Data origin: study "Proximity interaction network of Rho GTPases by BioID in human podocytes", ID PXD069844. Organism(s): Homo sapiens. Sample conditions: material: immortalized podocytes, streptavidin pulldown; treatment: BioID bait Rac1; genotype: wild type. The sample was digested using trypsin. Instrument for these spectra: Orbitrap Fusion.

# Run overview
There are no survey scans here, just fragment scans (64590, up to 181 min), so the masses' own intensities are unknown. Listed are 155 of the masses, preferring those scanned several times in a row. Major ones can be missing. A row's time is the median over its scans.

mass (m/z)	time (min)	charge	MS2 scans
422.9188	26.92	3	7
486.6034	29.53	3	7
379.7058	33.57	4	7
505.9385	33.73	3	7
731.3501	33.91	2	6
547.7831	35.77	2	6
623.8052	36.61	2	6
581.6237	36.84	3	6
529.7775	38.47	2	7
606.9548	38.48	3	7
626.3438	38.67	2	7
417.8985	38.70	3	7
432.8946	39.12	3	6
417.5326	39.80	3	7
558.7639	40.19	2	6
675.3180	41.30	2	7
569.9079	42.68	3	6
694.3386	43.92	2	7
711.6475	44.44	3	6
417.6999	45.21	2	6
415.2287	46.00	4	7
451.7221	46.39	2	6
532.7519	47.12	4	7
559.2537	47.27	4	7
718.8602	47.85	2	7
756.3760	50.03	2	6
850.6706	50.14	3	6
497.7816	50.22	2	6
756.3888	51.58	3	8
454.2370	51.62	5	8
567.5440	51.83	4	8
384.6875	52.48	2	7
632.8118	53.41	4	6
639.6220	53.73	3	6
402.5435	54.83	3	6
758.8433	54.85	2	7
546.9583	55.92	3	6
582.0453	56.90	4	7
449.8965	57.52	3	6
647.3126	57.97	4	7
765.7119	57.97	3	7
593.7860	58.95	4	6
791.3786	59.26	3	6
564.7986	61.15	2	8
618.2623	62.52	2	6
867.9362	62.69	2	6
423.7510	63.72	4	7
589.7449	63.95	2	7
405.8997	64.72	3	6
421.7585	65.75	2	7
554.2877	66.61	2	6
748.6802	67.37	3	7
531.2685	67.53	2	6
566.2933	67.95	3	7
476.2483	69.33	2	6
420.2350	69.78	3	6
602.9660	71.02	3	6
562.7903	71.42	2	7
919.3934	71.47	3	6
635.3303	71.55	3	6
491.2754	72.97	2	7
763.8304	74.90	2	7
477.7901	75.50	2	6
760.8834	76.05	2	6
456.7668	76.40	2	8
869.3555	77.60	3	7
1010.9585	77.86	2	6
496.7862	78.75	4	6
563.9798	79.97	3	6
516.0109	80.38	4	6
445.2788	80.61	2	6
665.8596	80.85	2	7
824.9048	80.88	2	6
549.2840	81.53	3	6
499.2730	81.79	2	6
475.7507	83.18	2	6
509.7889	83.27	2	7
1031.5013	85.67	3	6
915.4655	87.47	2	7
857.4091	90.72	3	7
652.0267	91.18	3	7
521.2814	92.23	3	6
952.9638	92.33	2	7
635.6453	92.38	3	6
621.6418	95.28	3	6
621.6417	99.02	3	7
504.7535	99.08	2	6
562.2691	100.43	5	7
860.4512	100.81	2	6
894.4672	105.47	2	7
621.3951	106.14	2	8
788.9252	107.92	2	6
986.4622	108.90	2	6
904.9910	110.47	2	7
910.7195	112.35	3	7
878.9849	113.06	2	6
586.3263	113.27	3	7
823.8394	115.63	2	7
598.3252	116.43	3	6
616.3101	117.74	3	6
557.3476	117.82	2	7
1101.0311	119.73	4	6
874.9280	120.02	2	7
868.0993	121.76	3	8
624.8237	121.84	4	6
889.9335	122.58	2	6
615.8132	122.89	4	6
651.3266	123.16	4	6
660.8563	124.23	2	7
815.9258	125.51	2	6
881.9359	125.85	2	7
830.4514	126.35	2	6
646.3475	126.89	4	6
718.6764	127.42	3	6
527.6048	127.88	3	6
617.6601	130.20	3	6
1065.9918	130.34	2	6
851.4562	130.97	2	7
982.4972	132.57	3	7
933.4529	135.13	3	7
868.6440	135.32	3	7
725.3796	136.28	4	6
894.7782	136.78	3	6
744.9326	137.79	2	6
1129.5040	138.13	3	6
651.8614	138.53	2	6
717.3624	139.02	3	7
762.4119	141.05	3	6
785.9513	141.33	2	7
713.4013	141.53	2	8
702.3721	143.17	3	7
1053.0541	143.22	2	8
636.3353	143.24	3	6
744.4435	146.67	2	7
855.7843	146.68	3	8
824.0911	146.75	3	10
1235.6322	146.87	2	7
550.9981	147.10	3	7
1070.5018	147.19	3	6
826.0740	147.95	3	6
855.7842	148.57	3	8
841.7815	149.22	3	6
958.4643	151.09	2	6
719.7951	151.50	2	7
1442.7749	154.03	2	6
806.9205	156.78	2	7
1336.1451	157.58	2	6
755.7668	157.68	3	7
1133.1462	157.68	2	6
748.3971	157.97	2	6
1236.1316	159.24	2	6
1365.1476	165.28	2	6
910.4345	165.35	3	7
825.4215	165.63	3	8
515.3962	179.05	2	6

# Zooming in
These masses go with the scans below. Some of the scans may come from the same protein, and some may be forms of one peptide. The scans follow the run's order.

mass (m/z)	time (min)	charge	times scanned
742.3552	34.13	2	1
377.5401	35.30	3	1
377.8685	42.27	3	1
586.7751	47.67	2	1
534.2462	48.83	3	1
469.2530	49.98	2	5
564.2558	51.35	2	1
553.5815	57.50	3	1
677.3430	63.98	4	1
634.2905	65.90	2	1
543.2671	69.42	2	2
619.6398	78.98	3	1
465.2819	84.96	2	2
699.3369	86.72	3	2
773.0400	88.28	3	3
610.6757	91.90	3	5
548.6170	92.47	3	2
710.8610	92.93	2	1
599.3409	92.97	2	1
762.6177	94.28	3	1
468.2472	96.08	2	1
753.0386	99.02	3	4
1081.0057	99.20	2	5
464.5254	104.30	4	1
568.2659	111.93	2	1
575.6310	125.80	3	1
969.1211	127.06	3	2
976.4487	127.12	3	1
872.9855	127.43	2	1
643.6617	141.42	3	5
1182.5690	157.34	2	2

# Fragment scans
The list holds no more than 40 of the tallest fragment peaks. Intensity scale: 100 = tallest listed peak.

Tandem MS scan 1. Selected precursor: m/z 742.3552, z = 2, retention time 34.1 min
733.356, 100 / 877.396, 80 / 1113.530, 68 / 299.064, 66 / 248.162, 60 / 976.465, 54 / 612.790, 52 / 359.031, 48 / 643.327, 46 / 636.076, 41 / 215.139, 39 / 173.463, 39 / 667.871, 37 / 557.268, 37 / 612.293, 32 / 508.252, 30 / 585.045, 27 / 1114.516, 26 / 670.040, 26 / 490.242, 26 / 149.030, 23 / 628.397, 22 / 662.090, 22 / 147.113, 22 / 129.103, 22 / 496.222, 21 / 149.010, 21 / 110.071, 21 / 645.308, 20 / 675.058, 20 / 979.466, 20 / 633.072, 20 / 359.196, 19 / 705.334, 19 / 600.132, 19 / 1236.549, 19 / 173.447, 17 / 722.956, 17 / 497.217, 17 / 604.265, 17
Match: EIQHVNEEQETK
Probability: 99%
From: Rho GTPase-activating protein 29 (ARHGAP29, Q52LW3)
Interpreted peaks: y1 147.11; y2 248.16; y7 877.40; y8 976.47; y9 1113.53; y9^2+ 557.27; b4 508.25; b8 979.47; b10 1236.55; y1-H2O 129.10; y3-H2O 359.20; y10-H2O^2+ 612.29; y10-NH3^2+ 612.79; b4-H2O 490.24; a2 215.14; precursor-H2O^2+ 733.36; Imm-H 110.07

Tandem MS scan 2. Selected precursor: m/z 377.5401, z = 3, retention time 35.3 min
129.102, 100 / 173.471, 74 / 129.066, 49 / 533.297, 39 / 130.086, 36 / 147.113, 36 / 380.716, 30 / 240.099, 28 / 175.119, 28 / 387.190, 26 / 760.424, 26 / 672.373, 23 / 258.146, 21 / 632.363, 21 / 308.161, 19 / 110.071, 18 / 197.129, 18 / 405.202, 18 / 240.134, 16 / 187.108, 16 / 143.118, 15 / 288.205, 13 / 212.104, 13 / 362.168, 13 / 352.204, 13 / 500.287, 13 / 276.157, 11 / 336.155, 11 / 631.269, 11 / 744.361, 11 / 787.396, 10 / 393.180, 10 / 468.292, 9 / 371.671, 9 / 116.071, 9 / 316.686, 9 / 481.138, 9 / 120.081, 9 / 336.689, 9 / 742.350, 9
Match: EQLGAVKEEK
Probability: 99%
From: Rho GTPase-activating protein 10 (ARHGAP10, A1A4S6)
Interpreted peaks: y1 147.11; y2 276.16; y3 405.20; y4 533.30; y5 632.36; y5^2+ 316.69; y6^2+ 352.20; y7 760.42; y7^2+ 380.72; y1-H2O 129.10; y1-NH3 130.09; y2-H2O 258.15; y3-H2O 387.19; b2-H2O 240.10

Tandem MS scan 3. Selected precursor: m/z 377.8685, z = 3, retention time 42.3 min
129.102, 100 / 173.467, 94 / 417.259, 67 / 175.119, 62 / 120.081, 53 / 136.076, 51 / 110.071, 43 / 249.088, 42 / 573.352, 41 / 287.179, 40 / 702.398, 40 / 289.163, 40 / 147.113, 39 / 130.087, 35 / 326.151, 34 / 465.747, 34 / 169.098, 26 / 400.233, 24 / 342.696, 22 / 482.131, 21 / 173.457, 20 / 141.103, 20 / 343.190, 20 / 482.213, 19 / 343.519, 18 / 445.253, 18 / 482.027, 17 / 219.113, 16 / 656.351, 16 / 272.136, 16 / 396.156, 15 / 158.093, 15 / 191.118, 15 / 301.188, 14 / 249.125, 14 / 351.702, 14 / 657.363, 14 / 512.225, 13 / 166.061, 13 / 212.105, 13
Match: NPAFEGVNRK
Probability: 99%
From: Rho GTPase-activating protein 29 (ARHGAP29, Q52LW3)
Interpreted peaks: y1 147.11; y3 417.26; y5 573.35; y5^2+ 287.18; y6 702.40; y6^2+ 351.70; b2 212.11; y1-H2O 129.10; y1-NH3 130.09; y3-NH3 400.23; y6-H2O^2+ 342.70; y6-NH3^2+ 343.19; Imm-F 120.08

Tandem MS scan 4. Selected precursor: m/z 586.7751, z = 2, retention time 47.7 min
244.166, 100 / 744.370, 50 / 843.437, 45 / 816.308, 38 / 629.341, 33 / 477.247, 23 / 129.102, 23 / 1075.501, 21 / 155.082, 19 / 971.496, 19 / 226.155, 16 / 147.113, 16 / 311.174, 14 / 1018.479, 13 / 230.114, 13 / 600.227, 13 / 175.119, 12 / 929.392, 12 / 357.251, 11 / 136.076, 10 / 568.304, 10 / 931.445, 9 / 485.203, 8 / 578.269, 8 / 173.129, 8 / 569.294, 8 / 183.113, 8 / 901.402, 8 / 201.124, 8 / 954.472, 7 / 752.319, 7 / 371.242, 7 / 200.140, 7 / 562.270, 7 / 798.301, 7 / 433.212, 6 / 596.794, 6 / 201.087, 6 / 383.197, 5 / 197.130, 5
Match: PGSNEDTDIPK
Probability: 99%
From: Thioredoxin-like protein 1 (TXNL1, O43396)
Interpreted peaks: y1 147.11; y2 244.17; y3 357.25; y8 931.45; y9 1018.48; y10 1075.50; b2 155.08; b5 485.20; b6 600.23; b8 816.31; b9 929.39; y1-H2O 129.10; y2-H2O 226.16; b8-H2O 798.30; a9 901.40; precursor-NH3^2+ 578.27

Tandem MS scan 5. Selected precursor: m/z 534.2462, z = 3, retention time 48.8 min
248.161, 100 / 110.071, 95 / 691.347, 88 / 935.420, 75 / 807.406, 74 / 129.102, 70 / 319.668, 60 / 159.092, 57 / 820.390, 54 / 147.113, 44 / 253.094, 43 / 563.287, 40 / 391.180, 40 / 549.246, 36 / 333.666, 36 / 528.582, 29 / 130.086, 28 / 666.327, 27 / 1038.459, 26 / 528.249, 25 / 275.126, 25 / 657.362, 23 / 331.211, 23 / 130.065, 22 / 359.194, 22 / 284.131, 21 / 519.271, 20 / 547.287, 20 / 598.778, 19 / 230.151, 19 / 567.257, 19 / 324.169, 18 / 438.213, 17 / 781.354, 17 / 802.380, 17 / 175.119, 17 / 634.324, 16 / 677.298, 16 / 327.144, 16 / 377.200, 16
Match: HDGKEVDEGAWETK
Probability: 99%
From: Protein LYRIC (MTDH, Q86UE4)
Interpreted peaks: y1 147.11; y2 248.16; y3 377.20; y4 563.29; y5 634.32; y6 691.35; y7 820.39; y8 935.42; b2 253.09; b4 438.21; b5 567.26; b5^2+ 284.13; b6 666.33; b6^2+ 333.67; b7 781.35; b7^2+ 391.18; b10 1038.46; b12^2+ 677.30; y1-H2O 129.10; y1-NH3 130.09; y2-H2O 230.15; y3-H2O 359.19; y7-H2O 802.38; b5-H2O 549.25; b5-H2O^2+ 275.13; precursor-H2O^3+ 528.25; precursor-NH3^3+ 528.58; Imm-H 110.07; Imm-W 159.09

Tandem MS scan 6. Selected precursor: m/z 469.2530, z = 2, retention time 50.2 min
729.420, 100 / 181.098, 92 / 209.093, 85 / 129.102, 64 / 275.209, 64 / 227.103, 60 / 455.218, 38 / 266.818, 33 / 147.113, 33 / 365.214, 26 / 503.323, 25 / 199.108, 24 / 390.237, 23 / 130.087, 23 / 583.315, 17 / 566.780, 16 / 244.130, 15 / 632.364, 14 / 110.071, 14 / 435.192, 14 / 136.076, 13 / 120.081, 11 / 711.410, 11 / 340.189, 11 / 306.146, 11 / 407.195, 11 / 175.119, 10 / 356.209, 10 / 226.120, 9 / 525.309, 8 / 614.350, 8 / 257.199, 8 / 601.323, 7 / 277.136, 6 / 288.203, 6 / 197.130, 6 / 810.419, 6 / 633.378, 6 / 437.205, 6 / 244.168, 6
Match: (pyro)-QPPEIDKK
Probability: 99%
From: Protein LYRIC (MTDH, Q86UE4)
Interpreted peaks: y1 147.11; y2 275.21; y3 390.24; y4 503.32; y5 632.36; y6 729.42; y6^2+ 365.21; b2 209.09; b3 306.15; b4 435.19; y1-H2O 129.10; y1-NH3 130.09; y2-H2O 257.20; y5-H2O 614.35; y6-H2O 711.41; y6-H2O^2+ 356.21; a2 181.10; a4 407.20; internal PE-CO 199.11; internal PE 227.10; internal DK 244.13; internal PEI 340.19; internal PEID 455.22; internal PEIDK 583.32

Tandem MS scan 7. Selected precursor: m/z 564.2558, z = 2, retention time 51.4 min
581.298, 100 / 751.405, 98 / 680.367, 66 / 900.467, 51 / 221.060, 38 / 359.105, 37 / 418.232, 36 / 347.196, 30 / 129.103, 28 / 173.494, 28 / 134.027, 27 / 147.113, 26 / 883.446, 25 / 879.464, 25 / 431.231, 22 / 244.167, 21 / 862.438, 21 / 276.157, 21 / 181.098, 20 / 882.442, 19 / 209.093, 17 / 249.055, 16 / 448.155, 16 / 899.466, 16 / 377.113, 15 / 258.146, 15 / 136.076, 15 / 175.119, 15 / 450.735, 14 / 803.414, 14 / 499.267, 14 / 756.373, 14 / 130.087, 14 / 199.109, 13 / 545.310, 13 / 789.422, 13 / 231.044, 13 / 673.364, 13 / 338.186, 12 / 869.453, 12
Match: C(cm)SQAVYAAEK
Probability: 99%
From: Cysteine and glycine-rich protein 1 (CSRP1, P21291)
Interpreted peaks: y1 147.11; y2 276.16; y3 347.20; y4 418.23; y5 581.30; y6 680.37; y7 751.41; y8 879.46; b2 249.06; b3 377.11; b4 448.16; y1-H2O 129.10; y1-NH3 130.09; y2-H2O 258.15; y8-NH3 862.44; y8-H2O^2+ 431.23; b2-H2O 231.04; b3-H2O 359.11; a1 134.03; a2 221.06; Imm-Y 136.08

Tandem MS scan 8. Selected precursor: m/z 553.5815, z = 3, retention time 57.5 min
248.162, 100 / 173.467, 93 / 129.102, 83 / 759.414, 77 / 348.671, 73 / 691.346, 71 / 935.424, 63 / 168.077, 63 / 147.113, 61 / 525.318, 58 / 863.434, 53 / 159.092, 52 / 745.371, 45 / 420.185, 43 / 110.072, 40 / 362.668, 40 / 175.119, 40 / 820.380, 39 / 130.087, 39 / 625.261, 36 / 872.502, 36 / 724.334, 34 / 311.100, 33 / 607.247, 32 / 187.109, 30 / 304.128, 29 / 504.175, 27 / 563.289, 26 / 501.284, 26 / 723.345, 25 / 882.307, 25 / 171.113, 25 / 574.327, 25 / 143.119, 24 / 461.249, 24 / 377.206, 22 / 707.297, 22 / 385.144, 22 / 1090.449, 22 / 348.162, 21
Match: HDGK(cm)EVDEGAWETK
Probability: 30%
From: Protein LYRIC (MTDH, Q86UE4), if the peptide is right
Interpreted peaks: y1 147.11; y2 248.16; y3 377.21; y4 563.29; y6 691.35; y7 820.38; y8 935.42; b5 625.26; b6 724.33; b6^2+ 362.67; b7^2+ 420.19; y1-H2O 129.10; y1-NH3 130.09; b5-H2O 607.25; b5-H2O^2+ 304.13; b6-NH3 707.30; Imm-H 110.07; Imm-W 159.09

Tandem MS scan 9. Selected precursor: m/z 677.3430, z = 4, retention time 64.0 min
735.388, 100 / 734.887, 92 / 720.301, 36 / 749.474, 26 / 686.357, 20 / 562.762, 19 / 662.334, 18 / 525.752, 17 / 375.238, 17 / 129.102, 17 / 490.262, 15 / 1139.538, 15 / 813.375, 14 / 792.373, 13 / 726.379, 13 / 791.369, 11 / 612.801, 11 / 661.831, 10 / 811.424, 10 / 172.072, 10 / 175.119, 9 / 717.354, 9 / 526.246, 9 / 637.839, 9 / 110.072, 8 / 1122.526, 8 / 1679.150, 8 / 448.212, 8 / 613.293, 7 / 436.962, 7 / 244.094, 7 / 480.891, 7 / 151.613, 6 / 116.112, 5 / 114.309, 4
Match: GNEEKPASPSAAVPPGTDHDPHGLVVK
Probability: 90%
From: Rho GTPase-activating protein 29 (ARHGAP29, Q52LW3)
Interpreted peaks: y7 749.47; y7^2+ 375.24; y12^2+ 637.84; y13^2+ 686.36; y14^2+ 734.89; y14^3+ 490.26; b2 172.07; b8 813.38; b12 1139.54; y1-H2O 129.10; y14-NH3^2+ 726.38; y16-NH3^2+ 811.42; b11-H2O^2+ 525.75; b11-NH3^2+ 526.25; b12-NH3 1122.53; internal NE 244.09; Imm-H 110.07; y14^2+ isotope 735.39

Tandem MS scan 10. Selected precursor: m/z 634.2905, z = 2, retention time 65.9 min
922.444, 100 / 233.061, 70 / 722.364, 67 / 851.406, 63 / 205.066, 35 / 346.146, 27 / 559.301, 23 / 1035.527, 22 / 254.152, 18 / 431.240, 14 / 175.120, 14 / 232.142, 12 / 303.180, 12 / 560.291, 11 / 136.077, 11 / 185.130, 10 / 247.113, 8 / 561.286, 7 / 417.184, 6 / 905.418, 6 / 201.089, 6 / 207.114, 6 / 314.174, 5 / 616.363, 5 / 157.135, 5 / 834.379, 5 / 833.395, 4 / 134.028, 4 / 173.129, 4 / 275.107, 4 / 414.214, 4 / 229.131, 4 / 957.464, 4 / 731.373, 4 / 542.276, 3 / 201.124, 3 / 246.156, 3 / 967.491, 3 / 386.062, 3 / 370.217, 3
Match: AC(cm)IAEYQQAGR
Probability: 99%
From: Bifunctional ligase/repressor BirA (birA, P06709, Escherichia coli), a common contaminant
Interpreted peaks: y1 175.12; y2 232.14; y3 303.18; y4 431.24; y5 559.30; y6 722.36; y7 851.41; y8 922.44; y9 1035.53; b2 233.06; b3 346.15; b4 417.18; y4-NH3 414.21; y5-NH3 542.28; y7-H2O 833.40; y7-NH3 834.38; y8-NH3 905.42; a2 205.07; internal IA-CO 157.14; internal IA 185.13; internal AE 201.09; internal C(cm)I-CO 247.11; internal C(cm)I 275.11; internal IAE 314.17; Imm-Y 136.08

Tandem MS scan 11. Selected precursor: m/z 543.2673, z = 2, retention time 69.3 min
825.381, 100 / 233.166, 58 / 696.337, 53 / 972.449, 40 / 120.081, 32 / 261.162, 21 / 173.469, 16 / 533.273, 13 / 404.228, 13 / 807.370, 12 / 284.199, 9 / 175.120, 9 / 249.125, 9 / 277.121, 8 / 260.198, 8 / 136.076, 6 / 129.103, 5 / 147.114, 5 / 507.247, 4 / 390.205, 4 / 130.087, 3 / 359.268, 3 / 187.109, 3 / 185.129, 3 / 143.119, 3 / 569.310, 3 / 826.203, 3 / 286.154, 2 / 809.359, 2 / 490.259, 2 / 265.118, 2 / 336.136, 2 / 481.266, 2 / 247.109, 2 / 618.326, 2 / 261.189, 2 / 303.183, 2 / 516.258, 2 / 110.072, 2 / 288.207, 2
Match: IFEYETQR
Probability: 99%
From: Emerin (EMD, P50402)
Interpreted peaks: y1 175.12; y2 303.18; y3 404.23; y4 533.27; y5 696.34; y6 825.38; y7 972.45; b2 261.16; b3 390.21; y2-NH3 286.15; y6-H2O 807.37; a2 233.17; internal FE-CO 249.13; internal FE 277.12; Imm-F 120.08; Imm-Y 136.08

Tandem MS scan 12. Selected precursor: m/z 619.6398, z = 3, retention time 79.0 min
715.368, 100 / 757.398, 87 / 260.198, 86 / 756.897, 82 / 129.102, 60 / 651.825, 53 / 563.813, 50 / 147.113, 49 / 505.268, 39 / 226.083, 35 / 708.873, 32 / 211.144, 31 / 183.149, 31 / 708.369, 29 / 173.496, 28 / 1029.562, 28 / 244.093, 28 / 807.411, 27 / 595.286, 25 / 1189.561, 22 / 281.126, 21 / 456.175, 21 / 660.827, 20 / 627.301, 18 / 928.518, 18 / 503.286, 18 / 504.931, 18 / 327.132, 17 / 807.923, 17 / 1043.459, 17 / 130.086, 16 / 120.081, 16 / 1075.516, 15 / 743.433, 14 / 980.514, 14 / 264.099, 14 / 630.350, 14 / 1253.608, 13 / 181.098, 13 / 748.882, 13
Match: ENTPLLNC(cm)AKPDQDIK
Probability: 99%
From: Ephrin-B2 (EFNB2, P52799)
Interpreted peaks: y1 147.11; y2 260.20; y4 503.29; y6 715.37; y9 1075.52; y10 1189.56; y10^2+ 595.29; y11^2+ 651.83; y12^2+ 708.37; y13^2+ 756.90; y13^3+ 504.93; b2 244.09; y1-H2O 129.10; y1-NH3 130.09; b2-H2O 226.08; b3-H2O 327.13; internal PDQD 456.18; y12^2+ isotope 708.87; y13^2+ isotope 757.40
Another precursor seems to contribute: LPTGQISGPEIK (2+), giving b2 211.14; y6 630.35; y7 743.43; y9 928.52; b10 980.51; y10 1029.56

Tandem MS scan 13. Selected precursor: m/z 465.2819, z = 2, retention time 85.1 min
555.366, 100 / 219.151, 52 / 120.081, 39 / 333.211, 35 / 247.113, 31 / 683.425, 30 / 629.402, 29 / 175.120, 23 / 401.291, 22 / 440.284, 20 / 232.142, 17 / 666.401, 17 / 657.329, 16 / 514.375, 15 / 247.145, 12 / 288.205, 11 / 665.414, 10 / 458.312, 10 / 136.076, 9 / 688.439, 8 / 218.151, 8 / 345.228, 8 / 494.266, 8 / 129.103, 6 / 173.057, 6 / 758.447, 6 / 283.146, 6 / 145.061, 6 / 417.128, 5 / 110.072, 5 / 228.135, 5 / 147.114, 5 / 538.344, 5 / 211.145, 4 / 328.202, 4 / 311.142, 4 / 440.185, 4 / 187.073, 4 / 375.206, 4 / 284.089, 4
Match: FVQPLLGR
Probability: 99%
From: Rho GTPase-activating protein 29 (ARHGAP29, Q52LW3)
Interpreted peaks: y1 175.12; y2 232.14; y3 345.23; y4 458.31; y5 555.37; y6 683.43; b2 247.15; b3 375.21; y3-NH3 328.20; y5-NH3 538.34; y6-NH3 666.40; a2 219.15; internal PL 211.15; internal VQ 228.14; Imm-F 120.08
Another precursor seems to contribute: DGEDIILR (2+), giving b2 173.06; y2 288.21; y3 401.29; b4 417.13; y4 514.38; y5 629.40; y6 758.45

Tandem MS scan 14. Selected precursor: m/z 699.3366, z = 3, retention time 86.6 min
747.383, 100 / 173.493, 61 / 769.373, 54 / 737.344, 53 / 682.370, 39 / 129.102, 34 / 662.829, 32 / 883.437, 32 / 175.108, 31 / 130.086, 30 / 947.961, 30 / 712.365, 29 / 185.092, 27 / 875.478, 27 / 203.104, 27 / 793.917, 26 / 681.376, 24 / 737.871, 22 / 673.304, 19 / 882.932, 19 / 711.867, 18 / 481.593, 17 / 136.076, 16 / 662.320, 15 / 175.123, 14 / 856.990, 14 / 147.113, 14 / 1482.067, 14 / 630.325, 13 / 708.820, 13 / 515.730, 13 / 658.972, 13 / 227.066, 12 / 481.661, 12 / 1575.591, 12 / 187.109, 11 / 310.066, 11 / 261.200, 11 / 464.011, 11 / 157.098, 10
Match: TTENIDVSM(ox)DVKPSWTTR
Probability: 90%
From: Transmembrane protein 237 (TMEM237, Q96Q45)
Interpreted peaks: y6 747.38; y7 875.48; y11^2+ 662.32; y13^2+ 769.37; y15^2+ 882.93; b2 203.10; y11-CH4SO^2+ 630.33; b2-H2O 185.09; a2 175.11; y15^2+ isotope 883.44

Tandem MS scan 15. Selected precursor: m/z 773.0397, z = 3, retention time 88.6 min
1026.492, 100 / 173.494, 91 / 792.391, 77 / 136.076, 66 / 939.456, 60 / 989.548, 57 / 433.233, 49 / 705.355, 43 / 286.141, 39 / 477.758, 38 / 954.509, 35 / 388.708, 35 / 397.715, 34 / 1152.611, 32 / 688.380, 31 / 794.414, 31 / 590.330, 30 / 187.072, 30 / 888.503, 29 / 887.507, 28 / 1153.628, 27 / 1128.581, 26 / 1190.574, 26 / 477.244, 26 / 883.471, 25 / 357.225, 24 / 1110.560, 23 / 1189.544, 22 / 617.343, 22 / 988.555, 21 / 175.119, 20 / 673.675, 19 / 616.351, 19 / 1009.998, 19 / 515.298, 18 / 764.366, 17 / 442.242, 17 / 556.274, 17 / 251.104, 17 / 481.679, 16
Match: RLSPPSSSAASSYSFSDLNSTR
Probability: 99%
From: Emerin (EMD, P50402)
Interpreted peaks: y1 175.12; y4 477.24; y5 590.33; y6 705.36; y7 792.39; y8 939.46; y9 1026.49; y10 1189.54; b3 357.23; b9 883.47; b9^2+ 442.24; b10 954.51; b10^2+ 477.76; b12 1128.58; b8-H2O 794.41; b8-H2O^2+ 397.72; b9-H2O^2+ 433.23; b12-H2O 1110.56; b12-NH3^2+ 556.27; internal SY 251.10; Imm-Y 136.08

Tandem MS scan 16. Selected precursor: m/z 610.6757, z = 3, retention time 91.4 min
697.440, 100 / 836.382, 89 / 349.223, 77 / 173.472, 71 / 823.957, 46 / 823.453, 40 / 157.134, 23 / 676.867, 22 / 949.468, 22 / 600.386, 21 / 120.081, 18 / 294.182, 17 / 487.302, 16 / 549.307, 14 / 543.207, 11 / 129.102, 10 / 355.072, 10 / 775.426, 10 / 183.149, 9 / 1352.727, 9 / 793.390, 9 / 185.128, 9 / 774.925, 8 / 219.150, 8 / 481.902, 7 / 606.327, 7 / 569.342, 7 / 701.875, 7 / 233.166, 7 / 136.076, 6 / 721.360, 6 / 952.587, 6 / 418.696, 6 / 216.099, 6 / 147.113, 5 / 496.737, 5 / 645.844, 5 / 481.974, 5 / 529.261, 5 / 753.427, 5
Match: ALPPVPSQDDIPLSRPK
Probability: 90%
From: Transmembrane protein 237 (TMEM237, Q96Q45)
Interpreted peaks: y1 147.11; y4 487.30; y5 600.39; y6 697.44; y6^2+ 349.22; y12 1352.73; y12^2+ 676.87; y14^2+ 774.93; y15^2+ 823.45; y15^3+ 549.31; b2 185.13; y1-H2O 129.10; a2 157.13; internal SQ 216.10; internal PPV 294.18; internal PSQDD 543.21; internal PPVPSQ 606.33; y14^2+ isotope 775.43; y15^2+ isotope 823.96

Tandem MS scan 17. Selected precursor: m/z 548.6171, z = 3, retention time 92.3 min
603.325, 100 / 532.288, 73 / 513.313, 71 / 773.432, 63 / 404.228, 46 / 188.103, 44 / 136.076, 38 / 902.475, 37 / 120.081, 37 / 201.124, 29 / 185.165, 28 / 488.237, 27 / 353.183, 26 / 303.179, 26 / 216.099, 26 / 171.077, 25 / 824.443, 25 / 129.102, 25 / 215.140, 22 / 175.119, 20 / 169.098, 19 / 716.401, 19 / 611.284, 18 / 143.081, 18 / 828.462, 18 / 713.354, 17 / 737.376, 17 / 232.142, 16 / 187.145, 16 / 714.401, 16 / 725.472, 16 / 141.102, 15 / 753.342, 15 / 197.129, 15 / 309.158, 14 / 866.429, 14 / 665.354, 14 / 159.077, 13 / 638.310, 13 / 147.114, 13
Match: NTPASASLEGLAQTAGR
Probability: 99%
From: Transmembrane protein 237 (TMEM237, Q96Q45)
Interpreted peaks: y1 175.12; y2 232.14; y3 303.18; y4 404.23; y5 532.29; y6 603.33; y8 773.43; y9 902.48; b2 216.10; b7-H2O 611.28; a2 188.10; internal PA-CO 141.10; internal AS 159.08; internal PA 169.10; internal SL 201.12

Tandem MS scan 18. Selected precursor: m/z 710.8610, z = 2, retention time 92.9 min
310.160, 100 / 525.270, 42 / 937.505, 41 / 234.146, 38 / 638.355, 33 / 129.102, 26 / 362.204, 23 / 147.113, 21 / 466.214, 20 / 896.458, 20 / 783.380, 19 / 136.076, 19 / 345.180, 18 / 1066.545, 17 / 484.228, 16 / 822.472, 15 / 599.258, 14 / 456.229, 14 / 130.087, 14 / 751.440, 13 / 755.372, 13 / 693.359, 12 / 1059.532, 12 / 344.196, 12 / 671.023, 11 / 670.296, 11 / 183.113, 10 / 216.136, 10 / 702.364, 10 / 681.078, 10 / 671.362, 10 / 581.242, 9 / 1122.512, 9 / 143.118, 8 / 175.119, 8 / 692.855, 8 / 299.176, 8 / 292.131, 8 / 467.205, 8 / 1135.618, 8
Match: K(bio)EDALLYQSK
Probability: 90%
From: Emerin (EMD, P50402)
Interpreted peaks: y1 147.11; y2 234.15; y3 362.20; y4 525.27; y5 638.36; y6 751.44; y7 822.47; y8 937.51; y9 1066.55; b2 484.23; b3 599.26; b4 670.30; b5 783.38; b6 896.46; b7 1059.53; y1-H2O 129.10; y1-NH3 130.09; y2-H2O 216.14; y3-H2O 344.20; y3-NH3 345.18; b2-H2O 466.21; b2-NH3 467.21; b3-H2O 581.24; a2 456.23; precursor-NH3^2+ 702.36; internal YQ 292.13; Imm-Y 136.08

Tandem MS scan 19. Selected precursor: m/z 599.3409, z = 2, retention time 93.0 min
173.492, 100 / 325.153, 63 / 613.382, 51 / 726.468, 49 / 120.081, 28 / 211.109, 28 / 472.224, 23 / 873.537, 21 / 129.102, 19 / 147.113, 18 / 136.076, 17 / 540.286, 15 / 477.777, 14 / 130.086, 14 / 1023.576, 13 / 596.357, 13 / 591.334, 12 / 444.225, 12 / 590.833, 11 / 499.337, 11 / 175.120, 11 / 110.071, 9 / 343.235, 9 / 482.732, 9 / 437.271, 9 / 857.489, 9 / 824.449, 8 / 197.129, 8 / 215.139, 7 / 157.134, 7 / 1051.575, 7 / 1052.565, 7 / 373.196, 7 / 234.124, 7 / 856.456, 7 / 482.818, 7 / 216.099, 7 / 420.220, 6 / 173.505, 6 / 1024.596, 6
Match: LD(-h2o)NFINRPVK
Probability: 85%
From: Bifunctional ligase/repressor BirA (birA, P06709, Escherichia coli), a common contaminant
Interpreted peaks: y1 147.11; y3 343.24; y4 499.34; y5 613.38; y6 726.47; y7 873.54; y7^2+ 437.27; b2 211.11; b3 325.15; b4 472.22; b9 1051.58; y1-H2O 129.10; y1-NH3 130.09; y5-NH3 596.36; a4 444.23; a9 1023.58; precursor-NH3^2+ 590.83; internal PV 197.13; Imm-F 120.08; precursor-NH3^2+ isotope 591.33

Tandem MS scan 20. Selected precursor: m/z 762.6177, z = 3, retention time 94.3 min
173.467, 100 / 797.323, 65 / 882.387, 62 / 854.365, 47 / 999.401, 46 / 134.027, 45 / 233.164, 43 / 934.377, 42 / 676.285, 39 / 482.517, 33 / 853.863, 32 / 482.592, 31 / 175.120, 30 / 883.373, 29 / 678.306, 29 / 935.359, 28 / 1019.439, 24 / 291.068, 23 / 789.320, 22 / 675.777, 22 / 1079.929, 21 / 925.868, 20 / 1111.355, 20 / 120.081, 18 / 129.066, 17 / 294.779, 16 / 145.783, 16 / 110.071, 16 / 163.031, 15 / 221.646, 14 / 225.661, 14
Match: AGC(cm)EC(cm)LNESDEHGFDNC(cm)LR
Probability: 90%
From: Thioredoxin-like protein 1 (TXNL1, O43396)
Interpreted peaks: y1 175.12; y7 882.39; y8 1019.44; y11^2+ 675.78; y13^2+ 797.32; y14^2+ 853.86; y15^2+ 934.38; b2 129.07; y15-NH3^2+ 925.87; Imm-H 110.07; Imm-F 120.08; y14^2+ isotope 854.37

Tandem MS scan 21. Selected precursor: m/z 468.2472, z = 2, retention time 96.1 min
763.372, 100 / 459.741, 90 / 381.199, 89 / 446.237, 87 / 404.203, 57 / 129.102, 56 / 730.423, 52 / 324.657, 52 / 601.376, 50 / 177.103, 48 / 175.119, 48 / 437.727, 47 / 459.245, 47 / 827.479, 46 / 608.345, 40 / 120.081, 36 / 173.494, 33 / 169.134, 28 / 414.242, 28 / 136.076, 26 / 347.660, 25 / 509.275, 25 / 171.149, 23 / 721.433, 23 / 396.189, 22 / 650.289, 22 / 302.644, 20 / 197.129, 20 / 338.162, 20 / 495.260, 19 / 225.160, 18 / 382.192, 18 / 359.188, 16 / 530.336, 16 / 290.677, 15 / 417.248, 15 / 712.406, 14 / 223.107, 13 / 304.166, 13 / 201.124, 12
Match: no peptide assigned

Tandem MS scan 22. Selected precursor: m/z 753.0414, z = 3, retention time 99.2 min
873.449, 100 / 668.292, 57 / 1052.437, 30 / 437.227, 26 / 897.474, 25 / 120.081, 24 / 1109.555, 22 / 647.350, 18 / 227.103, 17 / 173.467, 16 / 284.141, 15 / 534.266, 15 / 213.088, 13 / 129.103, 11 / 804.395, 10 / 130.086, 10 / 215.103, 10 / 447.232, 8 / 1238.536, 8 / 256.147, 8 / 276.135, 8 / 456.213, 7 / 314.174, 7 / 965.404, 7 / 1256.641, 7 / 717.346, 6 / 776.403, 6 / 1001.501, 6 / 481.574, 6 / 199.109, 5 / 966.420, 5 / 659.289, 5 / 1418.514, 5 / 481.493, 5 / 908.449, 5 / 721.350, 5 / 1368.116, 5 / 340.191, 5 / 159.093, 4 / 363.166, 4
Match: no confident match

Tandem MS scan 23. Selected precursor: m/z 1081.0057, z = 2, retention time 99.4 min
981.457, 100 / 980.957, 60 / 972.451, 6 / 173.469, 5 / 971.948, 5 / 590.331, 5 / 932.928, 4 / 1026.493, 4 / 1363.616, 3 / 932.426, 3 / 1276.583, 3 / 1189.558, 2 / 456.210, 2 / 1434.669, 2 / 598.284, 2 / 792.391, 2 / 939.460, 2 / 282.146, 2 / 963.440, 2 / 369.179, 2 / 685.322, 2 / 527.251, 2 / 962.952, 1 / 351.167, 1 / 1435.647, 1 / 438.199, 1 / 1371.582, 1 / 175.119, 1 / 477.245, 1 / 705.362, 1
Relative to scan 15, the neutral mass is about 156.10 Da lighter. Shared peaks include scan 15's y1, y4, y5, y6, y7, y8, y9 and y10.
Match: LSPPSSSAASSYSFSDLNSTR
Probability: 99%
From: Emerin (EMD, P50402)
Interpreted peaks: y1 175.12; y4 477.25; y5 590.33; y6 705.36; y7 792.39; y8 939.46; y9 1026.49; y10 1189.56; y11 1276.58; y12 1363.62; y13 1434.67; y18^2+ 932.43; y19^2+ 980.96; y19-H2O^2+ 971.95; y19-NH3^2+ 972.45; internal SPP 282.15; internal SPPS 369.18; internal PPSSS 456.21; internal PPSSSA 527.25; y18^2+ isotope 932.93; y19^2+ isotope 981.46

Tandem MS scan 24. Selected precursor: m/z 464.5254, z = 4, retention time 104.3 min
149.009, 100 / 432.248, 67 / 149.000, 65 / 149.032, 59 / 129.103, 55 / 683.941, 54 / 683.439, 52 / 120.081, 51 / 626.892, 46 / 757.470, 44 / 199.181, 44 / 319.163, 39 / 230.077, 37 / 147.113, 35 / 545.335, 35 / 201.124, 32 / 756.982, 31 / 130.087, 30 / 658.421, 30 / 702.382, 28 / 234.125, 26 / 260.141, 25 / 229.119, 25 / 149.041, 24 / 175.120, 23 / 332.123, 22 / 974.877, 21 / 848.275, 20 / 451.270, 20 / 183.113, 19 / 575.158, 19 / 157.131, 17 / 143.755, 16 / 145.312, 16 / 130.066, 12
Match: LDNFINRPVKLIIGDK
Probability: 99%
From: Bifunctional ligase/repressor BirA (birA, P06709, Escherichia coli), a common contaminant
Interpreted peaks: y1 147.11; y3 319.16; y4 432.25; y5 545.34; y6 658.42; y11^2+ 626.89; y12^2+ 683.44; y13^2+ 756.98; b2 229.12; y1-H2O 129.10; y1-NH3 130.09; a2 201.12; Imm-F 120.08; y12^2+ isotope 683.94

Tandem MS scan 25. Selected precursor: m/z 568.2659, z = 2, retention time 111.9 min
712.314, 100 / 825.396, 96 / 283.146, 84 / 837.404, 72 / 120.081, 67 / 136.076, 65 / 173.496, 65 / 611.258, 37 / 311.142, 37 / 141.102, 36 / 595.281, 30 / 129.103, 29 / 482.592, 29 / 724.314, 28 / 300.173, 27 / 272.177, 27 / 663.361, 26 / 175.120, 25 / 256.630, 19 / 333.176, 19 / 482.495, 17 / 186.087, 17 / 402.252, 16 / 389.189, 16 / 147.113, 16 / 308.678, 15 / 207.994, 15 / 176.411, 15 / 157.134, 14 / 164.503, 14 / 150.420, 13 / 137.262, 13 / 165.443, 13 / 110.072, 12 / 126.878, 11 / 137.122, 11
Match: FYITGFC(cm)AR
Probability: 99%
From: Zinc finger CCCH domain-containing protein 4 (ZC3H4, Q9UPT8)
Interpreted peaks: y1 175.12; y5 611.26; y6 712.31; y7 825.40; b2 311.14; a2 283.15; Imm-F 120.08; Imm-Y 136.08

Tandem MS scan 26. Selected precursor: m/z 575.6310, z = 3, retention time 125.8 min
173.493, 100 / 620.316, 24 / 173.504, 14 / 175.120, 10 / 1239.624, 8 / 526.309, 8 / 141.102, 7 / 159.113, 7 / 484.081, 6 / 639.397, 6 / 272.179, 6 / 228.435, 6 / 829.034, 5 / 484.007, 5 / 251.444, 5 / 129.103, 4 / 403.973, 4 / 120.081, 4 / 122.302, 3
Match: LWSVPDC(cm)NLLHTLR
Probability: 90%
From: U4/U6 small nuclear ribonucleoprotein Prp4 (PRPF4, O43172)
Interpreted peaks: y1 175.12; y4 526.31; y5 639.40; y10 1239.62; y10^2+ 620.32; a2 272.18

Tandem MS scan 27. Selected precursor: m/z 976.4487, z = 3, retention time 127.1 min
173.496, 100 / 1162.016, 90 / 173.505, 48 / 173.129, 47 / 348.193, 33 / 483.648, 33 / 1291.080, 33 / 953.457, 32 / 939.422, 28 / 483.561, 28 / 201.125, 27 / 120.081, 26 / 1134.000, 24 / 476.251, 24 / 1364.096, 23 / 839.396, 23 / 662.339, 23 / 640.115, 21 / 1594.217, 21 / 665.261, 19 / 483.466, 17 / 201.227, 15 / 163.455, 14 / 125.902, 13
Match: SIFSGIGSTAEPVSQSTTSDYQWDVSR plus a sodium ion in place of a proton (+21.982 Da), site not determined
Probability: 40%
From: Protein LYRIC (MTDH, Q86UE4), if the peptide is right
Interpreted peaks: y4 476.25; y7 953.46; y16^2+ 939.42; y21^2+ 1162.02; y25^2+ 1364.10; b2 201.13; b3 348.19; b7 662.34; a2 173.13; Imm-F 120.08

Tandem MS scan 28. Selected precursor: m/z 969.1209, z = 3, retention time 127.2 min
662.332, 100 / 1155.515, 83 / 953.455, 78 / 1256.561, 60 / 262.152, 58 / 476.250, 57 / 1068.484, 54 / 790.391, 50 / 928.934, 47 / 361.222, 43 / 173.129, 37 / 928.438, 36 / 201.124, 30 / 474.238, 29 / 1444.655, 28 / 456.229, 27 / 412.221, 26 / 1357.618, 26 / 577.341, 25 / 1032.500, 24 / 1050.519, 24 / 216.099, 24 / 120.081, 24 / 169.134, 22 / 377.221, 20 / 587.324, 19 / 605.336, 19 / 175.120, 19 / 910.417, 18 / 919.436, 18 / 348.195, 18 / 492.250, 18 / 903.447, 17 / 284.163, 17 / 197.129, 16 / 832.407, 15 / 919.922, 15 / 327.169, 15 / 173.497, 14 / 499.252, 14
Match: SIFSGIGSTAEPVSQSTTSDYQWDVSR
Probability: 99%
From: Protein LYRIC (MTDH, Q86UE4)
Interpreted peaks: y1 175.12; y2 262.15; y3 361.22; y4 476.25; y5 662.33; y6 790.39; y7 953.46; y8 1068.48; y9 1155.52; y10 1256.56; y11 1357.62; y12 1444.66; y16^2+ 928.44; b2 201.12; b3 348.20; b5 492.25; b6 605.34; b11 1050.52; y16-H2O^2+ 919.44; y16-NH3^2+ 919.92; b5-H2O 474.24; b6-H2O 587.32; b11-H2O 1032.50; a2 173.13; a6 577.34; internal PV-CO 169.13; internal PV 197.13; internal SQ 216.10; internal PVS 284.16; internal PVSQ 412.22; internal PVSQS 499.25; Imm-F 120.08; y16^2+ isotope 928.93

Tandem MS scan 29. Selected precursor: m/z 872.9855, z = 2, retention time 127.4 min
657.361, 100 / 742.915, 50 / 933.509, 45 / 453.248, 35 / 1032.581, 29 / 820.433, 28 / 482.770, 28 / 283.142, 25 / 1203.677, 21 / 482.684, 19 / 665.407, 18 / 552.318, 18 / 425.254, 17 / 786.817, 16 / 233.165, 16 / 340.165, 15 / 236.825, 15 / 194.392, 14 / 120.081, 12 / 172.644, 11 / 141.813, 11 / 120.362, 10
Match: FLPGQGLVLYPQIGDK
Probability: 90%
From: Ephrin-B2 (EFNB2, P52799)
Interpreted peaks: y6 657.36; y7 820.43; y8 933.51; y9 1032.58; y14^2+ 742.92; a2 233.17; internal PGQ 283.14; internal PGQG 340.17; internal PGQGL 453.25; internal PGQGLV 552.32; Imm-F 120.08

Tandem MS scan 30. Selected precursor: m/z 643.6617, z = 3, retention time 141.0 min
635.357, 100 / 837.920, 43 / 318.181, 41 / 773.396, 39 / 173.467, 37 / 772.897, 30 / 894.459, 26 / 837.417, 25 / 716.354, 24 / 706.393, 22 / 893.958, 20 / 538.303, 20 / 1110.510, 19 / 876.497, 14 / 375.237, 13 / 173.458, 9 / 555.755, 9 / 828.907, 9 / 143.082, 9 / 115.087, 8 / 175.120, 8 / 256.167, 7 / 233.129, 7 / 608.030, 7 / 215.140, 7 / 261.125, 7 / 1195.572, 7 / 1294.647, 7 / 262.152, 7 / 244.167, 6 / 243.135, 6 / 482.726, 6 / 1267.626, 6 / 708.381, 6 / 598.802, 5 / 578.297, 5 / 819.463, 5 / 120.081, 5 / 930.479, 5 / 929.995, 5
Match: AALELFEQEGLAPYLSR and a sodium ion in place of a proton (+21.982 Da), position not fixed by the fragments
Probability: 90%
From: Bifunctional ligase/repressor BirA (birA, P06709, Escherichia coli), a common contaminant
Interpreted peaks: y1 175.12; y2 262.15; y3 375.24; y4 538.30; y5 635.36; y5^2+ 318.18; y6 706.39; y8 876.50; y10^2+ 578.30; y12^2+ 716.35; y13^2+ 772.90; y14^2+ 837.42; y15^2+ 893.96; b2 143.08; b3 256.17; b10 1110.51; b12 1294.65; y14-NH3^2+ 828.91; a2 115.09; internal LE-CO 215.14; internal PY-CO 233.13; internal LE 243.14; internal PY 261.13; Imm-F 120.08; y13^2+ isotope 773.40; y14^2+ isotope 837.92; y15^2+ isotope 894.46

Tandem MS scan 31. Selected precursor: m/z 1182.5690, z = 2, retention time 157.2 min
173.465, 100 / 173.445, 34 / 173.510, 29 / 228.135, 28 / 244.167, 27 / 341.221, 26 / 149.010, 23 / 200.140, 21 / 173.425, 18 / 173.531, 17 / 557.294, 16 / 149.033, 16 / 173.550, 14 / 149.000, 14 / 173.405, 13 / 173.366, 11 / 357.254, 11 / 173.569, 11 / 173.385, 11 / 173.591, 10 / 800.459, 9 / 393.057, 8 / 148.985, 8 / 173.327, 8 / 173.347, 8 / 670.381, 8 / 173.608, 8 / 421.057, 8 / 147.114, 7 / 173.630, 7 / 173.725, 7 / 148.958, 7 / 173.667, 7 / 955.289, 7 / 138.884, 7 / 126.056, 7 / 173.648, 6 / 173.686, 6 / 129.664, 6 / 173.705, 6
Match: NLITDIC(cm)TEQC(cm)TLSDQLLPK
Probability: 90%
From: Nck-associated protein 1 (NCKAP1, Q9Y2A7)
Interpreted peaks: y1 147.11; y2 244.17; y3 357.25; y7 800.46; b2 228.14; b3 341.22; b5 557.29; b6 670.38; a2 200.14

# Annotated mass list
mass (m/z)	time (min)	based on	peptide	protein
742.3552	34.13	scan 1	EIQHVNEEQETK	ARHGAP29
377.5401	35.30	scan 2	EQLGAVKEEK	ARHGAP10
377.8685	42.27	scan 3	NPAFEGVNRK	ARHGAP29
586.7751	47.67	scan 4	PGSNEDTDIPK	TXNL1
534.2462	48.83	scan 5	HDGKEVDEGAWETK	MTDH
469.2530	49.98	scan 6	(pyro)-QPPEIDKK	MTDH
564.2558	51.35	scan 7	C(cm)SQAVYAAEK	CSRP1
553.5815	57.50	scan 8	HDGK(cm)EVDEGAWETK (only a guess)	MTDH, if the peptide is right
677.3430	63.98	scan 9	GNEEKPASPSAAVPPGTDHDPHGLVVK	ARHGAP29
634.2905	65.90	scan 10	AC(cm)IAEYQQAGR	birA of Escherichia coli, a contaminant
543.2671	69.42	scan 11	IFEYETQR	EMD
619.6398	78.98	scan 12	ENTPLLNC(cm)AKPDQDIK	EFNB2
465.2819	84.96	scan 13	FVQPLLGR	ARHGAP29
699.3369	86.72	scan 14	TTENIDVSM(ox)DVKPSWTTR	TMEM237
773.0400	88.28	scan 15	RLSPPSSSAASSYSFSDLNSTR	EMD
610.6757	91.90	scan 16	ALPPVPSQDDIPLSRPK	TMEM237
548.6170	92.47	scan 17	NTPASASLEGLAQTAGR	TMEM237
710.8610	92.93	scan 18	K(bio)EDALLYQSK	EMD
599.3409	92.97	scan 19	LD(-h2o)NFINRPVK	birA of Escherichia coli, a contaminant
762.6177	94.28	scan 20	AGC(cm)EC(cm)LNESDEHGFDNC(cm)LR	TXNL1
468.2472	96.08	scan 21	no label	-
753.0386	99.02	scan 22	no label	-
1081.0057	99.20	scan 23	LSPPSSSAASSYSFSDLNSTR	EMD
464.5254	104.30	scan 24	LDNFINRPVKLIIGDK	birA of Escherichia coli, a contaminant
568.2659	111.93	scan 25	FYITGFC(cm)AR	ZC3H4
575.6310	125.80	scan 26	LWSVPDC(cm)NLLHTLR	PRPF4
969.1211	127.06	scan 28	SIFSGIGSTAEPVSQSTTSDYQWDVSR	MTDH
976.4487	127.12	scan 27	SIFSGIGSTAEPVSQSTTSDYQWDVSR with a sodium ion in place of a proton (+21.982 Da) (unlocalised) (only a guess)	MTDH, if the peptide is right
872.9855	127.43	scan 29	FLPGQGLVLYPQIGDK	EFNB2
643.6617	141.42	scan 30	AALELFEQEGLAPYLSR plus a sodium ion in place of a proton (+21.982 Da), site not determined	birA of Escherichia coli, a contaminant
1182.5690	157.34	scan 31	NLITDIC(cm)TEQC(cm)TLSDQLLPK	NCKAP1

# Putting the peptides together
- Scans 1, 3, 9 and 13: 4 peptides of Rho GTPase-activating protein 29 (ARHGAP29, Q52LW3). These scans cover residues 289-296, 769-780, 1050-1059 and 1178-1204 of its 1261 residues.
- Scans 4 and 20: 2 peptides of Thioredoxin-like protein 1 (TXNL1, O43396). These scans cover residues 111-121 and 133-151 of its 289 residues.
- Scans 5, 6 and 28: 3 peptides of Protein LYRIC (MTDH, Q86UE4). These scans cover residues 151-158, 182-195 and 344-370 of its 582 residues. Scans 8 and 27 may belong here too.
- Scans 10, 19, 24 and 30: 4 peptides of Bifunctional ligase/repressor BirA (birA, P06709, Escherichia coli), a common contaminant. These scans cover residues 106-116, 248-264 and 268-283 of its 321 residues.
- Scans 11, 15, 18 and 23: 4 peptides of Emerin (EMD, P50402). These scans cover residues 38-45, 47-68 and 79-88 of its 254 residues.
- Scans 12 and 29: 2 peptides of Ephrin-B2 (EFNB2, P52799). These scans cover residues 42-57 and 94-109 of its 333 residues.
- Scans 14, 16 and 17: 3 peptides of Transmembrane protein 237 (TMEM237, Q96Q45). These scans cover residues 19-35, 43-59 and 198-215 of its 408 residues.